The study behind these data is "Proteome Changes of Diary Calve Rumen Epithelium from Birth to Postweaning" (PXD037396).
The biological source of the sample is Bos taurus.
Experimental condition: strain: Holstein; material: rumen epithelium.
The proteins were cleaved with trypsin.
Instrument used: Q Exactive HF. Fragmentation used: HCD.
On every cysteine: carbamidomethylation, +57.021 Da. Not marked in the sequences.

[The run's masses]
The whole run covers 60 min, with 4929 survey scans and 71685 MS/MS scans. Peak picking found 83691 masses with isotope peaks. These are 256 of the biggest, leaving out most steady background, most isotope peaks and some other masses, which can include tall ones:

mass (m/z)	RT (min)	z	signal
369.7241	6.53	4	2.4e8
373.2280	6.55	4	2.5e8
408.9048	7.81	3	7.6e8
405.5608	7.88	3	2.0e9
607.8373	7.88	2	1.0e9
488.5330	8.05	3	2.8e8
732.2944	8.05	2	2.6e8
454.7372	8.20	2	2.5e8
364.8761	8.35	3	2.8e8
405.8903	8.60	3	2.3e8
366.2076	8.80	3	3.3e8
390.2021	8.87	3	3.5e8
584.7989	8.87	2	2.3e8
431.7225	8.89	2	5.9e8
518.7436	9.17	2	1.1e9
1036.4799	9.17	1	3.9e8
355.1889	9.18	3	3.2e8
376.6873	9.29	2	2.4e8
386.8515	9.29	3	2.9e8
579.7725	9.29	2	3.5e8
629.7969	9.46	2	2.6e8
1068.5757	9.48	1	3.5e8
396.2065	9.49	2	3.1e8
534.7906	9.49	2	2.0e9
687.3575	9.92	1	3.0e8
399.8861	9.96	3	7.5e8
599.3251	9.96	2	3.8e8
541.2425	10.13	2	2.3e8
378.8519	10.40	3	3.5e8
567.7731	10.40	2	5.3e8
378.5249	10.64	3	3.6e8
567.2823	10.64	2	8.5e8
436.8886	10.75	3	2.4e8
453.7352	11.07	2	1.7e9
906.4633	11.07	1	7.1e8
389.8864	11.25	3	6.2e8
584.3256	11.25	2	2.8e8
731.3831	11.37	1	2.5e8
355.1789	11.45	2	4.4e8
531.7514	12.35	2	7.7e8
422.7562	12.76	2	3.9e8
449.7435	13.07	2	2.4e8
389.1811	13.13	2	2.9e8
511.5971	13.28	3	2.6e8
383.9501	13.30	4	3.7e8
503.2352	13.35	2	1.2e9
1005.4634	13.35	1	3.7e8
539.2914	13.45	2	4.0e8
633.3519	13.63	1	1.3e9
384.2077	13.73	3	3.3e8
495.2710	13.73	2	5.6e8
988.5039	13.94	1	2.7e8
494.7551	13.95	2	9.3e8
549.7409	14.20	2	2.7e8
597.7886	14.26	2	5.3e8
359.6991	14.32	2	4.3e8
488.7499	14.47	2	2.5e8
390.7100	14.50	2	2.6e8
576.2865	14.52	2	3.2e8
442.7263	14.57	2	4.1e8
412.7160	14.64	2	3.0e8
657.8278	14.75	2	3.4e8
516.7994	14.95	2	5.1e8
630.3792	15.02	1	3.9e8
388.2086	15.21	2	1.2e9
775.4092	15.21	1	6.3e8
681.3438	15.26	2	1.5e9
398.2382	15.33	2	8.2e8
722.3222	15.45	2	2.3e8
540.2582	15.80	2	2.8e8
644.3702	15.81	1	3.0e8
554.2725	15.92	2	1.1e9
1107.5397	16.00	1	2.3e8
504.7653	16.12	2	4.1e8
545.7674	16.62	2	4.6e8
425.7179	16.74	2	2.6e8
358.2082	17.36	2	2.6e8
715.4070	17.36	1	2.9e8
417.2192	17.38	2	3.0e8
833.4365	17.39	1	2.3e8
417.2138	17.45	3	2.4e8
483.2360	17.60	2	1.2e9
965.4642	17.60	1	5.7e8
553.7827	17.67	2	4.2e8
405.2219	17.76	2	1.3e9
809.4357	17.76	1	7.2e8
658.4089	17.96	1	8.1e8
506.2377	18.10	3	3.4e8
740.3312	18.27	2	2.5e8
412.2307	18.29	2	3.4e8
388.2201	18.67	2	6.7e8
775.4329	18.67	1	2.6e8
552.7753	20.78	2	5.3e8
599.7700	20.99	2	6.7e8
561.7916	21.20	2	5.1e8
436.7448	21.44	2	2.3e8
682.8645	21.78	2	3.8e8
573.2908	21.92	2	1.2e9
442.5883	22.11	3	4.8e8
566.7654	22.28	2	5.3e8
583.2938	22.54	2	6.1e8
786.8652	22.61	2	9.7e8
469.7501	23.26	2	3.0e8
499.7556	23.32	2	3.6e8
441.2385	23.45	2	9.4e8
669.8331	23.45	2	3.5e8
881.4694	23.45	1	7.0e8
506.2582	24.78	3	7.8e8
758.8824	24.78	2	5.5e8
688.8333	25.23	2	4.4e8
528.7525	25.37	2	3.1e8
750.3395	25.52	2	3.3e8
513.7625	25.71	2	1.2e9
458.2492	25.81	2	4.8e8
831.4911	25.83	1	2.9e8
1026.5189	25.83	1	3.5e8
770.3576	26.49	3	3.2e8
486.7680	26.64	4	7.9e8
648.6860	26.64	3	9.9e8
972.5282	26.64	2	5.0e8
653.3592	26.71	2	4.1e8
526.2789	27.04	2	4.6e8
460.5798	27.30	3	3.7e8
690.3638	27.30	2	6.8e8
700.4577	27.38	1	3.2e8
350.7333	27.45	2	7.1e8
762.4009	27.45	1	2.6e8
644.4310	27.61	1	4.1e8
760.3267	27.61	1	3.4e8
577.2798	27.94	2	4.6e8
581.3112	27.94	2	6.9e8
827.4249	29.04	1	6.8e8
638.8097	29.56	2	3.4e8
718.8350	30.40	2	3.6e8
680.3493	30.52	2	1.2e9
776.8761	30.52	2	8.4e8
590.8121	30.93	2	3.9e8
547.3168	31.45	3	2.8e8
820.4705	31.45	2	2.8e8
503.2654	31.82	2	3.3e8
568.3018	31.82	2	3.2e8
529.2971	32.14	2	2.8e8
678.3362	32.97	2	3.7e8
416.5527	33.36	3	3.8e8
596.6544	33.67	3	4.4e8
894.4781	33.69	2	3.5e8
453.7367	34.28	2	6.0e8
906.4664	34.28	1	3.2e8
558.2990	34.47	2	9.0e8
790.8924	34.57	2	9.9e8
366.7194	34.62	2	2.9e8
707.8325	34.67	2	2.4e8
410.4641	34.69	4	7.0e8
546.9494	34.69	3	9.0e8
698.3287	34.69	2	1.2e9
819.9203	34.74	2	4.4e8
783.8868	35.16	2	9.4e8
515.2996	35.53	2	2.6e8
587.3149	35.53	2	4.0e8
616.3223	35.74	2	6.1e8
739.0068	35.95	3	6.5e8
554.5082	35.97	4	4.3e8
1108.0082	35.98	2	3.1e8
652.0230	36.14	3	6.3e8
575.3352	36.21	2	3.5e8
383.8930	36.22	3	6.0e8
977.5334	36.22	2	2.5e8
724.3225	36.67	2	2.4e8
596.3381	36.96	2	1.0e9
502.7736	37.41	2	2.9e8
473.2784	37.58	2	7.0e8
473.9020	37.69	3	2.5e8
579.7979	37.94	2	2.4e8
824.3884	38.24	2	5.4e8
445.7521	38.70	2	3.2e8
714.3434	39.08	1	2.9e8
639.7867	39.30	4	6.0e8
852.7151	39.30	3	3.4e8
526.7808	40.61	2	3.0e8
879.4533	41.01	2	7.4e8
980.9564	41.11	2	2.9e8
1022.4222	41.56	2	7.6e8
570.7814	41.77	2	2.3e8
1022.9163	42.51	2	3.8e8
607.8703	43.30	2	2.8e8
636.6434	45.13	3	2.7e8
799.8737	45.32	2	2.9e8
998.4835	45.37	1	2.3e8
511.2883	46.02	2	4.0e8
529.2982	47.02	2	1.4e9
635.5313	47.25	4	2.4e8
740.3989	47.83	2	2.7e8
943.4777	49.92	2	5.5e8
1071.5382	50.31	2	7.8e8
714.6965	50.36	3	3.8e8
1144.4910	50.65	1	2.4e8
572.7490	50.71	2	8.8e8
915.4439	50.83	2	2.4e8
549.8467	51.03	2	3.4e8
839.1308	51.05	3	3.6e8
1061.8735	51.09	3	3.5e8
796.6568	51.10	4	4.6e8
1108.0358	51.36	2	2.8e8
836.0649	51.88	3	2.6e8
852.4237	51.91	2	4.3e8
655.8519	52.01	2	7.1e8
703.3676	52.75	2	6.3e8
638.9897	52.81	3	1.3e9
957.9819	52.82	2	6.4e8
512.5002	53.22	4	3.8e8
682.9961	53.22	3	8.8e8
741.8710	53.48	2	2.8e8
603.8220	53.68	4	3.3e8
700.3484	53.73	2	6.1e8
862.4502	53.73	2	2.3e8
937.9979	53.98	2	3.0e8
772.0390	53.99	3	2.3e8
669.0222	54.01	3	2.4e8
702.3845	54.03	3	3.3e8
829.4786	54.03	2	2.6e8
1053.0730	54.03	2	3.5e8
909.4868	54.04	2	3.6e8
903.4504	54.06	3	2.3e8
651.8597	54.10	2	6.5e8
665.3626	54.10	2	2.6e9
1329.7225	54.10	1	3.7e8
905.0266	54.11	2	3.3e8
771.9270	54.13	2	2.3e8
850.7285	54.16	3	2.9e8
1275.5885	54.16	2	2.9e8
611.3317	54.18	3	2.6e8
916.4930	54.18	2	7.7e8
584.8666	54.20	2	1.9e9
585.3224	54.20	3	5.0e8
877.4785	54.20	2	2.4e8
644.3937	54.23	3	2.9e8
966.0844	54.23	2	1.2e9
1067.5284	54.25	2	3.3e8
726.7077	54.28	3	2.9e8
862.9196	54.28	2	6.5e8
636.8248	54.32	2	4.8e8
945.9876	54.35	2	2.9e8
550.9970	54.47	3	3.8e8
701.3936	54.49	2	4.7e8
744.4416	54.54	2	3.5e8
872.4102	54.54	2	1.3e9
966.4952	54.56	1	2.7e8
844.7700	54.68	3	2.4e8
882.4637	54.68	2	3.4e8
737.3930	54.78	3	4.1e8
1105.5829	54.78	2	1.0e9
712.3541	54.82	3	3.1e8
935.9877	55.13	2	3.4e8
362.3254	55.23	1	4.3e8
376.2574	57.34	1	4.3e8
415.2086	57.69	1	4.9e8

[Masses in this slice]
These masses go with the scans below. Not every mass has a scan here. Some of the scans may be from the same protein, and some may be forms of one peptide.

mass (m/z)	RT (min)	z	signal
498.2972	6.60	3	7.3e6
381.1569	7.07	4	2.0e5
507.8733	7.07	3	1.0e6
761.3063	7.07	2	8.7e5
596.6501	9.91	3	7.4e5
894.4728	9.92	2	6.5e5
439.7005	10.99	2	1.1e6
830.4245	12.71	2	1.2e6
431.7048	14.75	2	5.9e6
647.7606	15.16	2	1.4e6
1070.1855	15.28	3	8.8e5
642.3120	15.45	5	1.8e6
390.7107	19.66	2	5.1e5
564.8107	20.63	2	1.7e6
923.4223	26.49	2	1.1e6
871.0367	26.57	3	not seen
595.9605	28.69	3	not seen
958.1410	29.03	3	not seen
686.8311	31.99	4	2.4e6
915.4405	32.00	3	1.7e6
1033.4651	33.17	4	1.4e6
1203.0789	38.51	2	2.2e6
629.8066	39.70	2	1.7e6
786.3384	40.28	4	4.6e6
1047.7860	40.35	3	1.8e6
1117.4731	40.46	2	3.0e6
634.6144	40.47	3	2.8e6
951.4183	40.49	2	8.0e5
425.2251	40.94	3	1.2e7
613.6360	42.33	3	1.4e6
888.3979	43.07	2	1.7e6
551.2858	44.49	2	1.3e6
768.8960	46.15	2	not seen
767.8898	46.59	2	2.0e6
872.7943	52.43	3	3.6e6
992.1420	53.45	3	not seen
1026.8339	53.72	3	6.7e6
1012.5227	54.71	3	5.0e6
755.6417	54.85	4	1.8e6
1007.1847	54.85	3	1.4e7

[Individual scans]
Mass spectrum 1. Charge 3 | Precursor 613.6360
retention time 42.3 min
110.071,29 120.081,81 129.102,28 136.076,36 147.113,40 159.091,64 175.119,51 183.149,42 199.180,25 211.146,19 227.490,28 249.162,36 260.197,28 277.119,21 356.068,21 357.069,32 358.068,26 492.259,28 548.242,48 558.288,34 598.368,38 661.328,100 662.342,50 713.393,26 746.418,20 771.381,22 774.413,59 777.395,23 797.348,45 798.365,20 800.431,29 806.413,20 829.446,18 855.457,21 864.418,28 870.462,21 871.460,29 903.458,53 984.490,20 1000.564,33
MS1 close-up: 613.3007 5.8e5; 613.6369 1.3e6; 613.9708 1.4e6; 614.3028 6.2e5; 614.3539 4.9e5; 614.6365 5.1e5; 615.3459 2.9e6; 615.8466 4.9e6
Annotation: y1 (147.113), y5 (558.288), y1-18 (129.102), imm(H) (110.071), imm(F) (120.081)
Assignment: SDFELNPDLHLPAENK 60%
Protein: Nardilysin (NRDC, A0A3Q1LY70), if the peptide is right

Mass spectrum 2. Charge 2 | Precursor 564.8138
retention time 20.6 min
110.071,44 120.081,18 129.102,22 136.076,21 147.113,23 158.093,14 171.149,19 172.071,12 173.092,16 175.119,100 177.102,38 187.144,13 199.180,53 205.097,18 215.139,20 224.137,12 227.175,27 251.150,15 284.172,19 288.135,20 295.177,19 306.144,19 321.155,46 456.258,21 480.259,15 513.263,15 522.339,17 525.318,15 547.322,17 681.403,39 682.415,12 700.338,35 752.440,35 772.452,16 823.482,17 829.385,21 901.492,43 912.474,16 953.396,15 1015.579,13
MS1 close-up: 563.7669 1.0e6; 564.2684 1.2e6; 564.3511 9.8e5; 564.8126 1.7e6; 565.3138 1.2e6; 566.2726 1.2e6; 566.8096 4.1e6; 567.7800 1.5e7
Annotation: y1 (147.113), y2 (284.172), y5 (525.318), y7 (681.403), y8 (752.440), y9 (823.482), b2 (205.097), b3 (306.144), y1-18 (129.102), b3-18 (288.135), a2 (177.102), imm(H) (110.071), imm(F) (120.081)
Assignment: GFTAAGVVAAHK 99%
Protein: Pyrroline-5-carboxylate reductase 1, mitochondrial (PYCR1, Q58DT4)

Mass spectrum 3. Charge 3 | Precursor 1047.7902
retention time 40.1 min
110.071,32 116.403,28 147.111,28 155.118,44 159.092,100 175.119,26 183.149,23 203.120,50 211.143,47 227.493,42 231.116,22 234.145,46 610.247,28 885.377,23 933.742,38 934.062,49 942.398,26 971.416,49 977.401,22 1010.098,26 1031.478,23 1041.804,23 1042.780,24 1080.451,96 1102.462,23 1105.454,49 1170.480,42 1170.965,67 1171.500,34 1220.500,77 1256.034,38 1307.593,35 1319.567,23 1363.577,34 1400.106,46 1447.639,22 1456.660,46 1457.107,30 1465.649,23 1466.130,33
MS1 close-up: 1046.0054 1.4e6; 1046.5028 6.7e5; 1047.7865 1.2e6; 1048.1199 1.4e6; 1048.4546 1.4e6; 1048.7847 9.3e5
Annotation: y1 (147.111), y2 (234.145), y5 (610.247), y7 (885.377), y8 (942.398), y9 (1105.454), y10 (1220.500), y11 (1319.567), y19^2+ (1170.480), b2 (231.116), a2 (203.120), imm(H) (110.071), imm(W) (159.092)
Assignment: VMWNTAVHSEFMHDHVDYGFQSCESK 90%
Protein: Glutathione reductase (GSR, E1BKZ1)

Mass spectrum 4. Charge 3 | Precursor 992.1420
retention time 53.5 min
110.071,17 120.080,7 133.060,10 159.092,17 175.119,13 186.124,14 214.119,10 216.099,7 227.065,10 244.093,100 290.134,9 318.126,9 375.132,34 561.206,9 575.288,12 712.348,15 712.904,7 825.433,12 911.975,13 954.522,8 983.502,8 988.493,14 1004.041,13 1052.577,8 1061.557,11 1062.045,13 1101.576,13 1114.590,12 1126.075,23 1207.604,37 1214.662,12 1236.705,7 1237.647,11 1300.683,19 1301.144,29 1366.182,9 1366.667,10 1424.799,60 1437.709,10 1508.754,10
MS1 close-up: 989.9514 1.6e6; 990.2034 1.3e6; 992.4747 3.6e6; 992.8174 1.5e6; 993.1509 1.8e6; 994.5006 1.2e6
Annotation: y1 (175.119), y6 (575.288), y7 (712.348), y8 (825.433), y9 (988.493), y10 (1101.576), y11 (1214.662), y13 (1424.799), y13^2+ (712.904), y17^2+ (911.975), y19^2+ (1004.041), y20^2+ (1061.557), y21^2+ (1126.075), y22^2+ (1207.604), b2 (244.093), b3 (375.132), b4 (561.206), b2-17 (227.065), a2 (216.099), internal MW-28 (290.134), internal MW (318.126), imm(H) (110.071), imm(W) (159.092)
Assignment: DQMWYEDALSSSHPIILYLHGNAGTR 99%
Protein: Lysophosphatidylserine lipase ABHD12 (ABHD12, Q08DW9)

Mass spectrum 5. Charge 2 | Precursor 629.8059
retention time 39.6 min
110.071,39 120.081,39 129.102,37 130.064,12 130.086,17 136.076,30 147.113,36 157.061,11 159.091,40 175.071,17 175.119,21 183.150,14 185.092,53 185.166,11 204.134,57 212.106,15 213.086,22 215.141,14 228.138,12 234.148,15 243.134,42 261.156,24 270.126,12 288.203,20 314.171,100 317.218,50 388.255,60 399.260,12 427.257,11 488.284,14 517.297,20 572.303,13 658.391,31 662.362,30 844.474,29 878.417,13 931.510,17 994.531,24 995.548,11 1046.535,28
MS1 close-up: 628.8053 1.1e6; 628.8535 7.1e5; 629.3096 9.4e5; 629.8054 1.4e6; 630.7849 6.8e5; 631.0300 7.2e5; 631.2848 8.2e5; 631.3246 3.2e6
Annotation: y1 (147.113), y2 (261.156), y4 (488.284), y6 (658.391), y7 (844.474), y8 (931.510), y9 (1046.535), y10^2+ (572.303), b2 (213.086), y1-18 (129.102), y1-17 (130.086), a2 (185.092), imm(W) (159.091)
Assignment: DPN[Deamidated]SWGLNLNK 99%
Protein: Glutathione reductase (GSR, E1BKZ1)

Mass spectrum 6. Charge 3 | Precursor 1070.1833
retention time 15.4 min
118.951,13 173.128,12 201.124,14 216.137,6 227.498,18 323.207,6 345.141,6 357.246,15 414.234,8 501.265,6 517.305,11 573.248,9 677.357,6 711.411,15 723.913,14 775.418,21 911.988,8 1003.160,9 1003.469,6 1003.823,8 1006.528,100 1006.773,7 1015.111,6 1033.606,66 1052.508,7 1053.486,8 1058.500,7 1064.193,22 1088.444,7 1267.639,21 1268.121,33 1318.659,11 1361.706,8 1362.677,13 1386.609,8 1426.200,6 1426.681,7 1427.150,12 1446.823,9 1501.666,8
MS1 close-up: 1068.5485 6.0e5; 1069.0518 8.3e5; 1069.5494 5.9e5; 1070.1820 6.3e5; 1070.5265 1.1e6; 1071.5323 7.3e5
Annotation: y3 (357.246), y6 (711.411), y9 (1033.606), y9^2+ (517.305), y13 (1446.823), y13^2+ (723.913), y16^2+ (911.988), y22^2+ (1268.121), y23^2+ (1318.659), b2 (201.124), b5 (573.248), b12 (1386.609), a2 (173.128), prec-18^3+ (1064.193), internal KPP (323.207), internal NET (345.141), internal PTSK (414.234), internal PPKPEQ (677.357)
Assignment: SLENETPNKEEDCQ[Deamidated]SPTSKPPKPEQPLK 50%; or SLENETPNKEEDCQSPTSKPPKPEQPLK with an M+1 precursor 20%; or SLENETPN[Deamidated]KEEDCQSPTSKPPKPEQPLK 15%
Protein: Eukaryotic translation initiation factor 4B (EIF4B, F1MYS7)

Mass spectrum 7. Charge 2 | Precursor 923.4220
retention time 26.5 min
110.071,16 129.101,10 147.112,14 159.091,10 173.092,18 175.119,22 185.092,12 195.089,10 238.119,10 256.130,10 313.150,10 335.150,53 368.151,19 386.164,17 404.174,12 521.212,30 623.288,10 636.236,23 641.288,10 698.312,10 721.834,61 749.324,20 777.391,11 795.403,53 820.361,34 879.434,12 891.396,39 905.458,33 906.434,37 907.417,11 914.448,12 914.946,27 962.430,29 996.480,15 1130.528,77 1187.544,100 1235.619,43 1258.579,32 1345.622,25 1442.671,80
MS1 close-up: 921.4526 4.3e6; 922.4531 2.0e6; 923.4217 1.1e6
Annotation: y1 (175.119), y2 (335.150), y4 (521.212), y5 (636.236), y6 (749.324), y7 (820.361), y8 (891.396), y9 (962.430), y11 (1130.528), y12 (1187.544), y13 (1258.579), y14 (1345.622), y15 (1442.671), y15^2+ (721.834), b2 (173.092), b5 (404.174), b5-18 (386.164), b8-18 (641.288), b9-18 (698.312), internal SP (185.092), internal PSA-18 (238.119), internal PSA (256.130), internal PSAG (313.150)
Assignment: TASGSPSAGPAAAALDADCR 99%
Protein: Lysophosphatidylserine lipase ABHD12 (ABHD12, Q08DW9)

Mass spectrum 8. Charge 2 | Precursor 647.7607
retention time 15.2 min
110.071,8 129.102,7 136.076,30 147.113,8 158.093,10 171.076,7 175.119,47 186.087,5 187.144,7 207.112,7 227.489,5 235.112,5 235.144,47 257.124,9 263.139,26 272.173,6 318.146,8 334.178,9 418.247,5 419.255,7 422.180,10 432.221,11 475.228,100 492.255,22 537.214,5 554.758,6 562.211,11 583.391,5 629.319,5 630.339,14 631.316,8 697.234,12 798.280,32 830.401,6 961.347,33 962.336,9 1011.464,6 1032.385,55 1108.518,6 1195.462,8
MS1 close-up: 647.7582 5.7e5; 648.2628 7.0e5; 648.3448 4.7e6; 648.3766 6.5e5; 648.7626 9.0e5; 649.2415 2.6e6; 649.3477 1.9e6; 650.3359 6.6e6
Annotation: y1 (175.119), y3 (422.180), y4 (537.214), y5 (697.234), y6 (798.280), y7 (961.347), y8 (1032.385), y9 (1195.462), b2 (263.139), b3 (334.178), y1-17 (158.093), a2 (235.144), imm(Y) (136.076)
Assignment: VYAYTCDCSR 99%
Protein: Short chain dehydrogenase/reductase family 16C member 5 (SDR16C5, A0A3Q1MMM9)

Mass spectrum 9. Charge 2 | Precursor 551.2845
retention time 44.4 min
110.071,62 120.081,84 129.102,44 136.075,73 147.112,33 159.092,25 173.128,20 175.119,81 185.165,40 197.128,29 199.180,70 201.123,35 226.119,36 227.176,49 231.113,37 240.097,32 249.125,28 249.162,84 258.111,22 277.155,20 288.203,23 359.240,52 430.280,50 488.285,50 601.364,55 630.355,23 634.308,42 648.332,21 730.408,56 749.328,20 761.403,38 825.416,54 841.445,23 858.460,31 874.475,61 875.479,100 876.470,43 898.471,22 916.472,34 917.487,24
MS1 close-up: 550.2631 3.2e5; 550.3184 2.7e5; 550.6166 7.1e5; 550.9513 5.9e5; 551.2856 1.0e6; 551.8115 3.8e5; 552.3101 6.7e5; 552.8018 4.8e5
Annotation: y1 (147.112), y7 (825.416), b2 (277.155), y1-18 (129.102), a2 (249.162), imm(F) (120.081), imm(Y) (136.075)
Assignment: YIATDFMLK 90%
Protein: Nardilysin (NRDC, A0A3Q1LY70)

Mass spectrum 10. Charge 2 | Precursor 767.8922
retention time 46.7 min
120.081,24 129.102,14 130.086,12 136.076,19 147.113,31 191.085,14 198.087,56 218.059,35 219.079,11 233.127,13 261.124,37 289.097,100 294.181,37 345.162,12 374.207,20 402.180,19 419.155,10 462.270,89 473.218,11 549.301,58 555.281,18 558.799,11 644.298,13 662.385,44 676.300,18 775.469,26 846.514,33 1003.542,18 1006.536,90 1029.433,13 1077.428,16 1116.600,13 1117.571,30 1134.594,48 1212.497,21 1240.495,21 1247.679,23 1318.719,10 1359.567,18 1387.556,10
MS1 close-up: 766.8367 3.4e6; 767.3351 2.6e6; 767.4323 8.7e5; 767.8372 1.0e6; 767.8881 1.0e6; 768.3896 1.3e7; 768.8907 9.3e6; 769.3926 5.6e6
Annotation: y1 (147.113), y2 (294.181), y9 (1003.542), y10 (1116.600), b2 (219.079), b4 (419.155), y1-18 (129.102), y1-17 (130.086), a2 (191.085), imm(F) (120.081)
Assignment: SMEAIFLAHGPSFK 90%
Protein: Ectonucleotide pyrophosphatase/phosphodiesterase family member 3 (ENPP3, P15396)
Probably mixed in: GCALQCAILSPAFK, charge 2, m/z 768.39; its peaks: b2 (218.059), b3 (289.097), b4 (402.180), y4 (462.270), y5 (549.301), y6 (662.385), y7 (775.469), y9 (1006.536), y10 (1134.594), y11 (1247.679), y12 (1318.719)

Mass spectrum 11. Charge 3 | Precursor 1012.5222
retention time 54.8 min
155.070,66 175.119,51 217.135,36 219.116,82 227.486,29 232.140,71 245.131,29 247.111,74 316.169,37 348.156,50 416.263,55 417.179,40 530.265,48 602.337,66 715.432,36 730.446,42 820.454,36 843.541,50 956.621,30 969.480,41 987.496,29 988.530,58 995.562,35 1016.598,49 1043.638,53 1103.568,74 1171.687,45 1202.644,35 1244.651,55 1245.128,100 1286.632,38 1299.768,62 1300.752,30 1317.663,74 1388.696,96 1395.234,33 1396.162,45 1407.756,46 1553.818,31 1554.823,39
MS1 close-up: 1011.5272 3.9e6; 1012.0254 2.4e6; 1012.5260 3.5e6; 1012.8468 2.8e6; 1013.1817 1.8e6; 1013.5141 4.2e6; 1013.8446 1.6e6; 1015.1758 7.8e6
Annotation: y1 (175.119), y2 (232.140), y4 (416.263), y5 (602.337), y6 (715.432), y8 (988.530), y9 (1103.568), y10 (1202.644), y11 (1317.663), y12 (1388.696), y22^2+ (1244.651), y25^2+ (1395.234), b2 (247.111), b3 (348.156), b9 (987.496), b4-18 (417.179), b5-18 (530.265), b9-18 (969.480), a2 (219.116)
Assignment: M[Oxidation]VTSIPGREPTFTTIADVDCLLWAIGR 90%
Protein: Glutathione reductase (GSR, E1BKZ1)

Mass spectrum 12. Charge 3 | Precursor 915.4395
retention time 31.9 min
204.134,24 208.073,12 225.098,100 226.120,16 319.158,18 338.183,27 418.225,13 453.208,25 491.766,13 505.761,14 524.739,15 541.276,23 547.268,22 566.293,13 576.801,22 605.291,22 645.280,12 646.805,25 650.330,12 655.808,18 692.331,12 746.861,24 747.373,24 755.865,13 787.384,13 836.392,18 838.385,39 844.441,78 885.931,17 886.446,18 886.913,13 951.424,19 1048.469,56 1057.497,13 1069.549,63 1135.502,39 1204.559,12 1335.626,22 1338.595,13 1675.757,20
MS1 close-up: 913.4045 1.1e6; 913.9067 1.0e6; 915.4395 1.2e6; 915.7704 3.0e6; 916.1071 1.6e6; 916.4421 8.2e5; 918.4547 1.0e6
Annotation: y2 (204.134), y3 (319.158), y4 (418.225), y5 (547.268), y8 (844.441), y10 (1069.549), b2 (225.098), b3 (338.183), b4 (453.208), b5 (566.293), b9^2+ (505.761), b10^2+ (541.276), b11^2+ (576.801), b12^2+ (650.330), b15 (1675.757), b15^2+ (838.385), b16^2+ (886.913), b22-18^2+ (1204.559), internal PQ (226.120)
Assignment: SHIDIIHGHAAFTCDPQPTVEVN[Deamidated]GK 99%
Protein: Glutathione reductase (GSR, E1BKZ1)

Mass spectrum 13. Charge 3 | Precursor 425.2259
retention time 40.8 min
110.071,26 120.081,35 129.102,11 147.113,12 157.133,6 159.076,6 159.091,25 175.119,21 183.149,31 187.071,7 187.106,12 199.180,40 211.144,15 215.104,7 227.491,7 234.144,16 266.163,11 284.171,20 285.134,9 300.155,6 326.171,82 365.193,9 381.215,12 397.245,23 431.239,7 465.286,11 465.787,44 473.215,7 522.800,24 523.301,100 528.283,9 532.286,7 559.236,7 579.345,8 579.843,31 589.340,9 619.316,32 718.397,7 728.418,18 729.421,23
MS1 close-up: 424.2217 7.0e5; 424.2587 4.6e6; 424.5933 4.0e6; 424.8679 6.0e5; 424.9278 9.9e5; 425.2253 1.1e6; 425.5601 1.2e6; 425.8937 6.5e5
Annotation: y1 (147.113), y2 (284.171), y3 (431.239), y4 (532.286), y5 (619.316), b2 (211.144), b3 (326.171), y1-18 (129.102), y2-18 (266.163), a2 (183.149), internal STFH (473.215), imm(H) (110.071), imm(F) (120.081)
Assignment: [Delta:H(2)C(2)]-ALDVMVSTFHK 85%
Protein: Protein S100-A4 (S100A4, P35466)

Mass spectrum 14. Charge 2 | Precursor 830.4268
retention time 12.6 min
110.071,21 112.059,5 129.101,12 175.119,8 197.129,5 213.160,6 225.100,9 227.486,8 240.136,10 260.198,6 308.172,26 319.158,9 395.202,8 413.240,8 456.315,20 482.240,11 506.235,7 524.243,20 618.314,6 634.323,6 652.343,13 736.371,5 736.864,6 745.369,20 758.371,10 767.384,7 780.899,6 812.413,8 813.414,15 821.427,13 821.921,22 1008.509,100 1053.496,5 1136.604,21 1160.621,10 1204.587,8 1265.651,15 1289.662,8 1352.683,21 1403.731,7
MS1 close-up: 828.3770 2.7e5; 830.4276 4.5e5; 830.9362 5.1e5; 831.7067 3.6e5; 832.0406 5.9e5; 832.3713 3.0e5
Annotation: y1 (175.119), y10 (1008.509), y11 (1136.604), y12 (1265.651), y13 (1352.683), y14^2+ (745.369), y15^2+ (780.899), b3 (308.172), b4 (395.202), b5 (524.243), b6 (652.343), y14-18^2+ (736.371), y14-17^2+ (736.864), b5-18 (506.235), b6-18 (634.323), prec-18^2+ (821.427), prec-17^2+ (821.921), internal HS (225.100), imm(H) (110.071)
Assignment: VAHSEKPGSTSAVSFR 90%
Protein: Vesicle-associated membrane protein-associated protein A (VAPA, Q0VCY1)

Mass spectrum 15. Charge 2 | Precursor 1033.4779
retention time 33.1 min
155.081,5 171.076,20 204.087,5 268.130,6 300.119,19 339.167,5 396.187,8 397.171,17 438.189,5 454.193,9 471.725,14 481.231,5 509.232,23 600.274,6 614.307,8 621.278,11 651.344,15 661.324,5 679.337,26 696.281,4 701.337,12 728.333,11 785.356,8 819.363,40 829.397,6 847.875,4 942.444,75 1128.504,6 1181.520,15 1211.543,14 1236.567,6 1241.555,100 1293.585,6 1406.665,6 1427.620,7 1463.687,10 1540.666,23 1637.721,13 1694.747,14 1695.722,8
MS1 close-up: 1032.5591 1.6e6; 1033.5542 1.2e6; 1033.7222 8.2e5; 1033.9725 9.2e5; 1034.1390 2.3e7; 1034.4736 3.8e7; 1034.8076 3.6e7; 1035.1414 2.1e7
Annotation: nothing assigned
Assignment: no peptide assigned

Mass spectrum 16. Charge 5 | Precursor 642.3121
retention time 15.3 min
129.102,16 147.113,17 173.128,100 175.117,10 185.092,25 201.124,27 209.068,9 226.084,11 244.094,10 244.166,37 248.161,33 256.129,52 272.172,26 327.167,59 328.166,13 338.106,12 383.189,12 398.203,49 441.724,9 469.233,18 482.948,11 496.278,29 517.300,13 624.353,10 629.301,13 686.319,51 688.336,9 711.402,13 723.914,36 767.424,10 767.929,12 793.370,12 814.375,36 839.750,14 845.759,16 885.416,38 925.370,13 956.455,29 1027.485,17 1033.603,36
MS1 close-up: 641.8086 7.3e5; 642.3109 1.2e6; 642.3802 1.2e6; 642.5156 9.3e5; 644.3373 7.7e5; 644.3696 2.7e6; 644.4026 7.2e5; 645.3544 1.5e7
Annotation: y1 (147.113), y6 (711.402), y9 (1033.603), y9^2+ (517.300), y13^2+ (723.914), y13^3+ (482.948), y14^2+ (767.424), b2 (201.124), y1-18 (129.102), a2 (173.128), y14^2+ M+1 (767.929)
Assignment: SLENETPNKEEDCQSPTSKPPKPEQPLK 60%
Protein: Eukaryotic translation initiation factor 4B (EIF4B, F1MYS7), if the peptide is right

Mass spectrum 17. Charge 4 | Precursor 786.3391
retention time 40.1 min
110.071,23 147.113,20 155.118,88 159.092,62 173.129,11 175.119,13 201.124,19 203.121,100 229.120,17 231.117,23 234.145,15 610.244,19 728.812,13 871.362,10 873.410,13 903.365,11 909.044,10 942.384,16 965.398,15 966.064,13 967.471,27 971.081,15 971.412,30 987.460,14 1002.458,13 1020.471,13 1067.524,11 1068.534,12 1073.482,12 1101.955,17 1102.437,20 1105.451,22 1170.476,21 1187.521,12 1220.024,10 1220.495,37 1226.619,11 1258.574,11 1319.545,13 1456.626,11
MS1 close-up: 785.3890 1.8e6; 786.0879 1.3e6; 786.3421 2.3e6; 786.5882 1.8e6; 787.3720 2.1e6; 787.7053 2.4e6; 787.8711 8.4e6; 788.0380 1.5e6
Annotation: y1 (147.113), y2 (234.145), y5 (610.244), y8 (942.384), y9 (1105.451), y10 (1220.495), y11 (1319.545), y12 (1456.626), y12^2+ (728.812), y18^2+ (1101.955), y19^2+ (1170.476), y20^2+ (1220.024), y23^3+ (909.044), y24^3+ (971.081), b2 (231.117), b15-17^2+ (903.365), a2 (203.121), imm(H) (110.071), imm(W) (159.092), y24^3+ M+1 (971.412)
Assignment: VMWNTAVHSEFMHDHVDYGFQSCESK with an M+1 precursor 85%
Protein: Glutathione reductase (GSR, E1BKZ1)

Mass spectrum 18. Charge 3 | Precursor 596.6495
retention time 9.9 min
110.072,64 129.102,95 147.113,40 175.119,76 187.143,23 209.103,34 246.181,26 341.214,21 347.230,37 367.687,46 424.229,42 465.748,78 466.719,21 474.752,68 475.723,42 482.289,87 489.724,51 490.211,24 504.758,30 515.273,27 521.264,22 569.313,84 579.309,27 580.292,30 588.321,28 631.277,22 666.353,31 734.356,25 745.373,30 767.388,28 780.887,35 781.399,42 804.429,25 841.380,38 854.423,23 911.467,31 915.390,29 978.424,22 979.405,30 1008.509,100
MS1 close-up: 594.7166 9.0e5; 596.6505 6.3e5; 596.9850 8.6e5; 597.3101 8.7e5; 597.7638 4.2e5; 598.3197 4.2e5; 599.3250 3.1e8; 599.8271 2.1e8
Compared with scan 14, this peptide measures about 128.09 Da heavier. Recurring here: that scan's y1, y10, y14^2+ and y15^2+.
Annotation: y1 (175.119), y6 (666.353), y8 (854.423), y9 (911.467), y10 (1008.509), y10^2+ (504.758), y14^2+ (745.373), y15^2+ (780.887), imm(H) (110.072)
Assignment: KVAHSEKPGSTSAVSFR 90%
Protein: Vesicle-associated membrane protein-associated protein A (VAPA, Q0VCY1)

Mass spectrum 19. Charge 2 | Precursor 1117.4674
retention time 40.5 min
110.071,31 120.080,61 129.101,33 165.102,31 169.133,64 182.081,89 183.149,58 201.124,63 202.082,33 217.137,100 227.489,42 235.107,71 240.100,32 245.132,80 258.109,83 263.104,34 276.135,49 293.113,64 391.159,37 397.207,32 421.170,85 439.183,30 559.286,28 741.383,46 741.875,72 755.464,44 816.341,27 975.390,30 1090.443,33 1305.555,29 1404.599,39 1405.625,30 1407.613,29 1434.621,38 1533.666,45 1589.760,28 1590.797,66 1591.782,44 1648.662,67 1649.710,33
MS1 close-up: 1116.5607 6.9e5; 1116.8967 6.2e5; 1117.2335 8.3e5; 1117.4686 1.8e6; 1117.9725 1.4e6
Annotation: y1 (182.081), y3 (439.183), b2 (245.132), b5 (559.286), b11 (1305.555), b13 (1533.666), y2-18 (293.113), y3-18 (421.170), b7-18 (816.341), a2 (217.137), internal DFQ (391.159), imm(F) (120.080)
Assignment: LMSNLDCNKDNEVDFQEY 90%
Protein: Protein S100-A4 (S100A4, P35466)

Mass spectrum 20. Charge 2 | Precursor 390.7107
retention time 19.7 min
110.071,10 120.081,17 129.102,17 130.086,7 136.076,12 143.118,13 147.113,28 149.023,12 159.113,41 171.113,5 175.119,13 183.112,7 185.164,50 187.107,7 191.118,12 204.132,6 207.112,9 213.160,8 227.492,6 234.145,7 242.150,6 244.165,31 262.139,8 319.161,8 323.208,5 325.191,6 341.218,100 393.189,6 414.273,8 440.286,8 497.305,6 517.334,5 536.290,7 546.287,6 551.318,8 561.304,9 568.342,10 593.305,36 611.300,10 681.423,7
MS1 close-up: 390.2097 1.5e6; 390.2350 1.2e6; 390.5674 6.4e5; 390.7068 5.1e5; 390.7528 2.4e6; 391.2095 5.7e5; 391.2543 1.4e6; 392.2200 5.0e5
Annotation: nothing assigned
Assignment: not identified

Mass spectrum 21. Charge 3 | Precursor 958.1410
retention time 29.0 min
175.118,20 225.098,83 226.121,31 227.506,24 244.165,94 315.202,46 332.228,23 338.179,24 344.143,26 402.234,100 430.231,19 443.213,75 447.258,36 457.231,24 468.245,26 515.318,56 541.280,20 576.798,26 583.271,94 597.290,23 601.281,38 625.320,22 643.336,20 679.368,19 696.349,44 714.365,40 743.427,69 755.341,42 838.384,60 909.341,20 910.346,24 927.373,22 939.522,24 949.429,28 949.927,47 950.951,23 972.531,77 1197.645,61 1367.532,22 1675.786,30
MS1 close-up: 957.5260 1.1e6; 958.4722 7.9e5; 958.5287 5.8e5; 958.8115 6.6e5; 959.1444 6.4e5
Against scan 12, the neutral mass is about 128.10 Da heavier. Recurring here: scan 12's b2, b3, b10^2+, b11^2+, b15 and b15^2+. Shifted by that mass, divided by the ion's charge: scan 12's b16^2+ to 950.951 (b17^2+ here), y3 to 447.258 (y4 here), y8 to 972.531 (y9 here), y10 to 1197.645 (y11 here).
Annotation: y3 (332.228), y4 (447.258), y9 (972.531), y11 (1197.645), b2 (225.098), b3 (338.179), b6 (679.368), b10^2+ (541.280), b11^2+ (576.798), b15 (1675.786), b15^2+ (838.384), b17^2+ (950.951), y3-17 (315.202), y4-17 (430.231), internal EVN[Deamidated] (344.143), internal VEVN[Deamidated] (443.213)
Assignment: SHIDIIHGHAAFTCDPQPTVEVN[Deamidated]GKK 85%
Protein: Glutathione reductase (GSR, E1BKZ1)

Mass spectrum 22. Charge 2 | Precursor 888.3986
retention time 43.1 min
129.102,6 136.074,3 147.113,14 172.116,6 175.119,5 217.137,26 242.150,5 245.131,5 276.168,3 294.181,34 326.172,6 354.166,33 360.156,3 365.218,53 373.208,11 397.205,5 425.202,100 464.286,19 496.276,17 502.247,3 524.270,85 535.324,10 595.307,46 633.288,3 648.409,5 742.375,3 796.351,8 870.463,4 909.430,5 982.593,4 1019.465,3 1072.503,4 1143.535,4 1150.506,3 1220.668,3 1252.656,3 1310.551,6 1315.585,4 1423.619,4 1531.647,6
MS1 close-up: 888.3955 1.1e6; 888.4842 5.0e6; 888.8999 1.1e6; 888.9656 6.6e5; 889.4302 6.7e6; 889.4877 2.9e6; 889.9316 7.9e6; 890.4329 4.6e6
Annotation: y1 (147.113), y3 (373.208), y4 (502.247), y5 (633.288), y6 (796.351), y7 (909.430), y8 (1072.503), y9 (1143.535), y11 (1315.585), y13 (1531.647), b2 (245.131), b3 (360.156), y1-18 (129.102), a2 (217.137), imm(Y) (136.074)
Assignment: MIDTGDAYIYMEPEK 99%
Protein: Leucine--tRNA ligase, cytoplasmic (LARS1, A0A3S5ZPT9)

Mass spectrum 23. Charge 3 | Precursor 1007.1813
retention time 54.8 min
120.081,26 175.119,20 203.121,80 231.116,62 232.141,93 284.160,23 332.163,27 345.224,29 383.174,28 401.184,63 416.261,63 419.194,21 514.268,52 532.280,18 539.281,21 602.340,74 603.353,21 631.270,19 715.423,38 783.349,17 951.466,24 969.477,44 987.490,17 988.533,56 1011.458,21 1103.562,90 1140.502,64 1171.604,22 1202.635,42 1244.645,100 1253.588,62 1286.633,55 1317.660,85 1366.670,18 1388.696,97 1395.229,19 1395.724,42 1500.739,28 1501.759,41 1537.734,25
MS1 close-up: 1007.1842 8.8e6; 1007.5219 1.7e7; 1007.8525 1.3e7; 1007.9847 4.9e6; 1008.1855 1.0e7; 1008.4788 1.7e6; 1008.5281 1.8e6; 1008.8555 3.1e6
Compared with scan 11, the neutral mass is about 16.02 Da lighter. The peaks in common include scan 11's y6, y8, y9, y10, y11, y12, y22^2+ and y25^2+.
Annotation: y1 (175.119), y2 (232.141), y3 (345.224), y4 (416.261), y5 (602.340), y6 (715.423), y8 (988.533), y9 (1103.562), y10 (1202.635), y11 (1317.660), y12 (1388.696), y22^2+ (1244.645), y25^2+ (1395.229), b2 (231.116), b3 (332.163), b4 (419.194), b5 (532.280), b4-18 (401.184), b5-18 (514.268), b14-18 (1500.739), a2 (203.121), imm(F) (120.081), y25^2+ M+1 (1395.724)
Assignment: MVTSIPGREPTFTTIADVDCLLWAIGR 99%
Protein: Glutathione reductase (GSR, E1BKZ1)

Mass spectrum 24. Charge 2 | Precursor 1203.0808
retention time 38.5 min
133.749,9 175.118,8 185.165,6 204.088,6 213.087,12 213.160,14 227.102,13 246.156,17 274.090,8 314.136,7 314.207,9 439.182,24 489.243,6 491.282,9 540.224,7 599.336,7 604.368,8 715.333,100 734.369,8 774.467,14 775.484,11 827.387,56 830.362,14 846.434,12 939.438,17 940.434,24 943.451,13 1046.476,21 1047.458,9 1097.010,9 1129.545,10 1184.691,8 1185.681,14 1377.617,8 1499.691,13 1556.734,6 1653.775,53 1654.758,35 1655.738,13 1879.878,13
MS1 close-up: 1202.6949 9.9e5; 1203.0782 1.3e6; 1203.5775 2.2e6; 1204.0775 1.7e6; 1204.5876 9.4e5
Annotation: y1 (175.118), y2 (246.156), y4 (489.243), y6 (715.333), y7 (830.362), y8 (943.451), y10 (1129.545), y14 (1499.691), y15 (1556.734), y16 (1653.775), y16^2+ (827.387), y18 (1879.878), y18^2+ (940.434), y20^2+ (1046.476), y21^2+ (1097.010), b2 (213.160), b3 (314.207), b7-18 (734.369), a2 (185.165), internal PD (213.087), internal PE (227.102), internal TPD (314.136), internal PDPE (439.182)
Assignment: VLTPDPEPGPGSESVLDPEQDAR 75%

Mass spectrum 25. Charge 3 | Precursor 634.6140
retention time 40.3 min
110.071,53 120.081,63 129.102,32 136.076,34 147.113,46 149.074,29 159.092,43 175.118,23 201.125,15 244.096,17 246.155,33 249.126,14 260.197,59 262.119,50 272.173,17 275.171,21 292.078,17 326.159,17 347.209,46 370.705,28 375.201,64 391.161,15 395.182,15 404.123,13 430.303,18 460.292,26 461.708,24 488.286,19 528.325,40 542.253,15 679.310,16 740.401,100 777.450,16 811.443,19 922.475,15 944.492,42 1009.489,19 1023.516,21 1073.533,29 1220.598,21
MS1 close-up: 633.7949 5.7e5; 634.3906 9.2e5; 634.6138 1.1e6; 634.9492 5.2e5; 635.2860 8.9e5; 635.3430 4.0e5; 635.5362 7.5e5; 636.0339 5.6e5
Annotation: y1 (175.118), y2 (272.173), y4 (528.325), y6 (740.401), y6^2+ (370.705), y8 (944.492), y9 (1073.533), y10 (1220.598), b2 (292.078), internal NEF (391.161), internal CNE (404.123), imm(F) (120.081)
Assignment: MCNEFFEGFPDKQPR 99%
Protein: Protein S100-A4 (S100A4, P35466)

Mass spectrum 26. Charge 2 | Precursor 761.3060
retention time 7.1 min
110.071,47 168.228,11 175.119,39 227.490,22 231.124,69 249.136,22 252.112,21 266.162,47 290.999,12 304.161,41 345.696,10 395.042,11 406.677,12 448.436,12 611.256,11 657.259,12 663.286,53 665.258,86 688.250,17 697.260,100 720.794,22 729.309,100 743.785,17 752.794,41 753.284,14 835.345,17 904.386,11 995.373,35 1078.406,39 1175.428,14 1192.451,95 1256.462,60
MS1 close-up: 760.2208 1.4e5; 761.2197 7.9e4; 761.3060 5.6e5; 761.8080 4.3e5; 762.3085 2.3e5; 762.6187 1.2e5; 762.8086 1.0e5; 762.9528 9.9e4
Annotation: y1 (175.119), y2 (304.161), y7 (835.345), y8 (995.373), y10 (1256.462), y11^2+ (697.260), b2 (266.162), y9-64 (1078.406), y10-64 (1192.451), y11-64^2+ (665.258), y11-18^2+ (688.250), b2-17 (249.136), prec-64^2+ (729.309), prec-17^2+ (752.794), imm(H) (110.071)
Assignment: KHNM[Oxidation]CGDTEEER 99%
Protein: Glutathione S-transferase (GSTM3, Q2KIV8)

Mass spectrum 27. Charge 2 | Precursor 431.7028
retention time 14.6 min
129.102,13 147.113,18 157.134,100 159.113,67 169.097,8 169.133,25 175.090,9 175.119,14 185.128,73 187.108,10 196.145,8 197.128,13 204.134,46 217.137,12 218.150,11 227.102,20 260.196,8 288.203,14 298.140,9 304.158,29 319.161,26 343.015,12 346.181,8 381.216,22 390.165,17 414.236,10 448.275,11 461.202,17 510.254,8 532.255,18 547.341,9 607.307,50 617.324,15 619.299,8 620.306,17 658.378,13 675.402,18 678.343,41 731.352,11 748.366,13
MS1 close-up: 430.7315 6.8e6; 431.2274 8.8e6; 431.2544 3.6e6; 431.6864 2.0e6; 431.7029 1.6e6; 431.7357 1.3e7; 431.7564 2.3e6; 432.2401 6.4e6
Annotation: y1 (175.119), y3 (346.181), y4 (532.255), y6 (731.352), a2 (175.090)
Assignment: MAQWGNR 90%
Protein: Glutathione S-transferase (GSTM3, Q2KIV8)
Probably mixed in: ALAPEYAK, charge 2, m/z 431.74; its peaks: y1 (147.113), b2 (185.128), y2 (218.150), y3 (381.216), y4 (510.254), y5 (607.307), y6 (678.343)

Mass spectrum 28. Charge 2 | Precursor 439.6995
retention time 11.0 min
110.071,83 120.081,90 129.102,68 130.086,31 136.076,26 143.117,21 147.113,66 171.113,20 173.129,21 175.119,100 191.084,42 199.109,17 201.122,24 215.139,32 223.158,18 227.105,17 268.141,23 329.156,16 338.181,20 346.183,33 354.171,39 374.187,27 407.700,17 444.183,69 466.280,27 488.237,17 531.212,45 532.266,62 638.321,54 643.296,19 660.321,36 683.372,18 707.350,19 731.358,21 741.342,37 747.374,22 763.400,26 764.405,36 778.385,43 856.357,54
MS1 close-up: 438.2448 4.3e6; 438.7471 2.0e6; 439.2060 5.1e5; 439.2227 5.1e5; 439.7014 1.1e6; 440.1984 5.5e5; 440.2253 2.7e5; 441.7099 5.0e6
Against scan 27, the neutral mass is about 15.99 Da heavier. The peaks in common include scan 27's y1, y3, y4 and y6.
Annotation: y1 (175.119), y3 (346.183), y4 (532.266), y5 (660.321), y6 (731.358), y3-17 (329.156), y5-17 (643.296), a2 (191.084), prec-64^2+ (407.700)
Assignment: M[Oxidation]AQWGNR 99%
Protein: Glutathione S-transferase (GSTM3, Q2KIV8)

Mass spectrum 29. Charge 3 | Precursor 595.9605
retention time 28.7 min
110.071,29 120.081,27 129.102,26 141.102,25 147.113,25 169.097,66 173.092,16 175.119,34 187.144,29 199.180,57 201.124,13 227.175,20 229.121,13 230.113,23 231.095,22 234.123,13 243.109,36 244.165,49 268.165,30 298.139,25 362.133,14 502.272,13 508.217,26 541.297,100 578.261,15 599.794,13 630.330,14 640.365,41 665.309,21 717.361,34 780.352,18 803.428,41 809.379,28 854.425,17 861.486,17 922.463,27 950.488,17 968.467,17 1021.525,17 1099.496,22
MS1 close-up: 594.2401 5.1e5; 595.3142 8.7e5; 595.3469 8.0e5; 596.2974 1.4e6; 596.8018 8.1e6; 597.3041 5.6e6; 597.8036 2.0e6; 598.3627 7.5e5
Annotation: y1 (175.119), y6 (502.272), y7 (630.330), y8 (717.361), y9 (854.425), y10 (968.467), y11 (1099.496), y12^2+ (599.794), y13^2+ (665.309), y15^2+ (780.352), b2 (227.175), a2 (199.180), internal QGG (243.109), imm(H) (110.071)
Assignment: LLTEMVMNHSQGGAAAR 99%
Protein: Golgi associated, gamma adaptin ear containing, ARF binding protein 1 (GGA1, F6RN30)
Probably mixed in: PAVLGFEGSANK, charge 2, m/z 595.31; its peaks: y1 (147.113), b2 (169.097), b3 (268.165), y8 (809.379), y9 (922.463), y10 (1021.525)

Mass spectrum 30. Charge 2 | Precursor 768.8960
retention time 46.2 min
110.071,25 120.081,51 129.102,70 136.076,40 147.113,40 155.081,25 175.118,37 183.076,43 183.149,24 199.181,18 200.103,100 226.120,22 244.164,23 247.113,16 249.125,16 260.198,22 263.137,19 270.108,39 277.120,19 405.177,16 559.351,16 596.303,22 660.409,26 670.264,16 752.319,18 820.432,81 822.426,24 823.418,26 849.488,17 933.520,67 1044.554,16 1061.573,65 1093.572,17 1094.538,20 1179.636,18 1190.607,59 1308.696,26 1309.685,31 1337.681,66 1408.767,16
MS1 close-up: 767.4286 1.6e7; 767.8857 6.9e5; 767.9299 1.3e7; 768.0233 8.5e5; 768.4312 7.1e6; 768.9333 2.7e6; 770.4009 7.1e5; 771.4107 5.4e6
Annotation: y1 (175.118), y5 (559.351), y6 (660.409), y7 (820.432), y8 (933.520), y9 (1061.573), y10 (1190.607), y11 (1337.681), b2 (200.103), y9-17 (1044.554), b2-17 (183.076), internal FE (277.120), internal QFE (405.177), imm(F) (120.081)
Assignment: AQFEQLCTSLLAR 75%

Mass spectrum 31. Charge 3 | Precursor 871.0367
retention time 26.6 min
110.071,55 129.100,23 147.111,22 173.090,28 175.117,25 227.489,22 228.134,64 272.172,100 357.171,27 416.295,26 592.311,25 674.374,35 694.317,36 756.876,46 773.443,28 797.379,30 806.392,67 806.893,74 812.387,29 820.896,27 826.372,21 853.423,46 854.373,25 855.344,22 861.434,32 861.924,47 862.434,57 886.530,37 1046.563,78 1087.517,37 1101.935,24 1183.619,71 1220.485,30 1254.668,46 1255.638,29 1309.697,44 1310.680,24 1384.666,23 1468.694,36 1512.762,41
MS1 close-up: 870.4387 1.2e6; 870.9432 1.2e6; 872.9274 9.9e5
Annotation: y1 (147.111), y10 (1220.485), y18^2+ (1101.935), b2 (173.090), imm(H) (110.071)
Assignment: TAVHSEFMHDHVDYGFQSCESK 40%
Protein: Glutathione reductase (GSR, E1BKZ1), if the peptide is right

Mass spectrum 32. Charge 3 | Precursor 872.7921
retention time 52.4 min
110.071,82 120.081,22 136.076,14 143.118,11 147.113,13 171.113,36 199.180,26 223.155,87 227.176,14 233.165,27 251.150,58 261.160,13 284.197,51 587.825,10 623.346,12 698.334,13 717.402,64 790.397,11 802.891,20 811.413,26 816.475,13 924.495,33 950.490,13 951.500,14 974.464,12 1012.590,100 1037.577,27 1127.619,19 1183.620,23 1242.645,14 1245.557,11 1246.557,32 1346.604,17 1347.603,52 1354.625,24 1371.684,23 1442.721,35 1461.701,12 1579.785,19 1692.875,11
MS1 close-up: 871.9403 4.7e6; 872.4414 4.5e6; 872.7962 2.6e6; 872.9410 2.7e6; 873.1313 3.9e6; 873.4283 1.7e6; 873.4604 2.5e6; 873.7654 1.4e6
Annotation: y6 (717.402), y7 (816.475), y9 (1012.590), y10 (1127.619), y11 (1242.645), y12 (1371.684), y13 (1442.721), y14 (1579.785), y14^2+ (790.397), y15 (1692.875), y21^2+ (1183.620), b2 (251.150), b6 (698.334), b7 (811.413), b8 (924.495), b9 (1037.577), b10^2+ (587.825), b11^2+ (623.346), b14^2+ (802.891), b17^2+ (950.490), y17-17^2+ (951.500), a2 (223.155), internal LL-28 (199.180), internal LL (227.176), imm(H) (110.071), imm(F) (120.081)
Assignment: HISCSLLILHAEDDPVVPFQLGR 99%
Protein: Lysophosphatidylserine lipase ABHD12 (ABHD12, Q08DW9)
Probably mixed in: AVLITGCDSGFGFSLAK, charge 2, m/z 871.94; its peaks: y1 (147.113), b2 (171.113), b3 (284.197), b10 (974.464), y12 (1245.557), y13 (1346.604)

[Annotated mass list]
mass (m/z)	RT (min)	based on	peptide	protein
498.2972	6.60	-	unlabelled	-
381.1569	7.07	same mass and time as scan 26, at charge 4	KHNM[Oxidation]CGDTEEER	GSTM3
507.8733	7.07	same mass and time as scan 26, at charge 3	KHNM[Oxidation]CGDTEEER	GSTM3
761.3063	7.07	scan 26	KHNM[Oxidation]CGDTEEER	GSTM3
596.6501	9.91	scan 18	KVAHSEKPGSTSAVSFR	VAPA
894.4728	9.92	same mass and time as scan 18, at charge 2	KVAHSEKPGSTSAVSFR	VAPA
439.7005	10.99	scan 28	M[Oxidation]AQWGNR	GSTM3
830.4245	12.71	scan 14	VAHSEKPGSTSAVSFR	VAPA
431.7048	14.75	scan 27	MAQWGNR	GSTM3
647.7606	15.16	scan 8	VYAYTCDCSR	SDR16C5
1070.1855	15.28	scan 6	SLENETPNKEEDCQ[Deamidated]SPTSKPPKPEQPLK (modification uncertain)	EIF4B
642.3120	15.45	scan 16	SLENETPNKEEDCQSPTSKPPKPEQPLK (uncertain)	EIF4B, if the peptide is right
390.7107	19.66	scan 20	unlabelled	-
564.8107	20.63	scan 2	GFTAAGVVAAHK	PYCR1
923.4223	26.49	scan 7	TASGSPSAGPAAAALDADCR	ABHD12
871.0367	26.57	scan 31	TAVHSEFMHDHVDYGFQSCESK (only a guess)	GSR, if the peptide is right
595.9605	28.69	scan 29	LLTEMVMNHSQGGAAAR	GGA1
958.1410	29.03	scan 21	SHIDIIHGHAAFTCDPQPTVEVN[Deamidated]GKK	GSR
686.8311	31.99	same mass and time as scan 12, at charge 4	SHIDIIHGHAAFTCDPQPTVEVN[Deamidated]GK	GSR
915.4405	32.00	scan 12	SHIDIIHGHAAFTCDPQPTVEVN[Deamidated]GK	GSR
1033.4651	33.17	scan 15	unlabelled	-
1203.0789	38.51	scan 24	VLTPDPEPGPGSESVLDPEQDAR (uncertain)	-
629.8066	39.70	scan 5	DPN[Deamidated]SWGLNLNK	GSR
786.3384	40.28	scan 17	VMWNTAVHSEFMHDHVDYGFQSCESK with an M+1 precursor	GSR
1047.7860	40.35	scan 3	VMWNTAVHSEFMHDHVDYGFQSCESK	GSR
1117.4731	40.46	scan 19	LMSNLDCNKDNEVDFQEY	S100A4
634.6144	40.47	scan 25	MCNEFFEGFPDKQPR	S100A4
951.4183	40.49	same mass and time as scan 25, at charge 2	MCNEFFEGFPDKQPR	S100A4
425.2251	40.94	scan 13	[Delta:H(2)C(2)]-ALDVMVSTFHK	S100A4
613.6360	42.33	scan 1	SDFELNPDLHLPAENK (uncertain)	NRDC, if the peptide is right
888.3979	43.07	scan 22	MIDTGDAYIYMEPEK	LARS1
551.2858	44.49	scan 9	YIATDFMLK	NRDC
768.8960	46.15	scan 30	AQFEQLCTSLLAR (uncertain)	-
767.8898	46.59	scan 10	SMEAIFLAHGPSFK	ENPP3
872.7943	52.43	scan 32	HISCSLLILHAEDDPVVPFQLGR	ABHD12
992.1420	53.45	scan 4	DQMWYEDALSSSHPIILYLHGNAGTR	ABHD12
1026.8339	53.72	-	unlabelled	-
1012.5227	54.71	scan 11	M[Oxidation]VTSIPGREPTFTTIADVDCLLWAIGR	GSR
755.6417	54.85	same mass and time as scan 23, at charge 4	MVTSIPGREPTFTTIADVDCLLWAIGR	GSR
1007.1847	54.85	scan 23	MVTSIPGREPTFTTIADVDCLLWAIGR	GSR

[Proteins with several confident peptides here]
- Scans 3, 5, 11, 12, 17, 21 and 23: 5 peptides of Glutathione reductase (GSR, E1BKZ1). These scans cover residues 109-134, 162-187 and 306-343 of its 519 residues. Scan 31 may belong here too.
- Scans 4, 7 and 32: 3 peptides of Lysophosphatidylserine lipase ABHD12 (ABHD12, Q08DW9). These scans cover residues 16-35, 156-181 and 320-342 of its 398 residues.
- Scans 13, 19 and 25: 3 peptides of Protein S100-A4 (S100A4, P35466). These scans cover residues 8-18, 58-75 and 85-99 of its 101 residues.
- Scans 14 and 18: 2 peptides of Vesicle-associated membrane protein-associated protein A (VAPA, Q0VCY1). These scans cover residues 205-221 of its 249 residues.
- Scans 26, 27 and 28: 2 peptides of Glutathione S-transferase (GSTM3, Q2KIV8). These scans cover residues 87-98 and 216-222 of its 225 residues.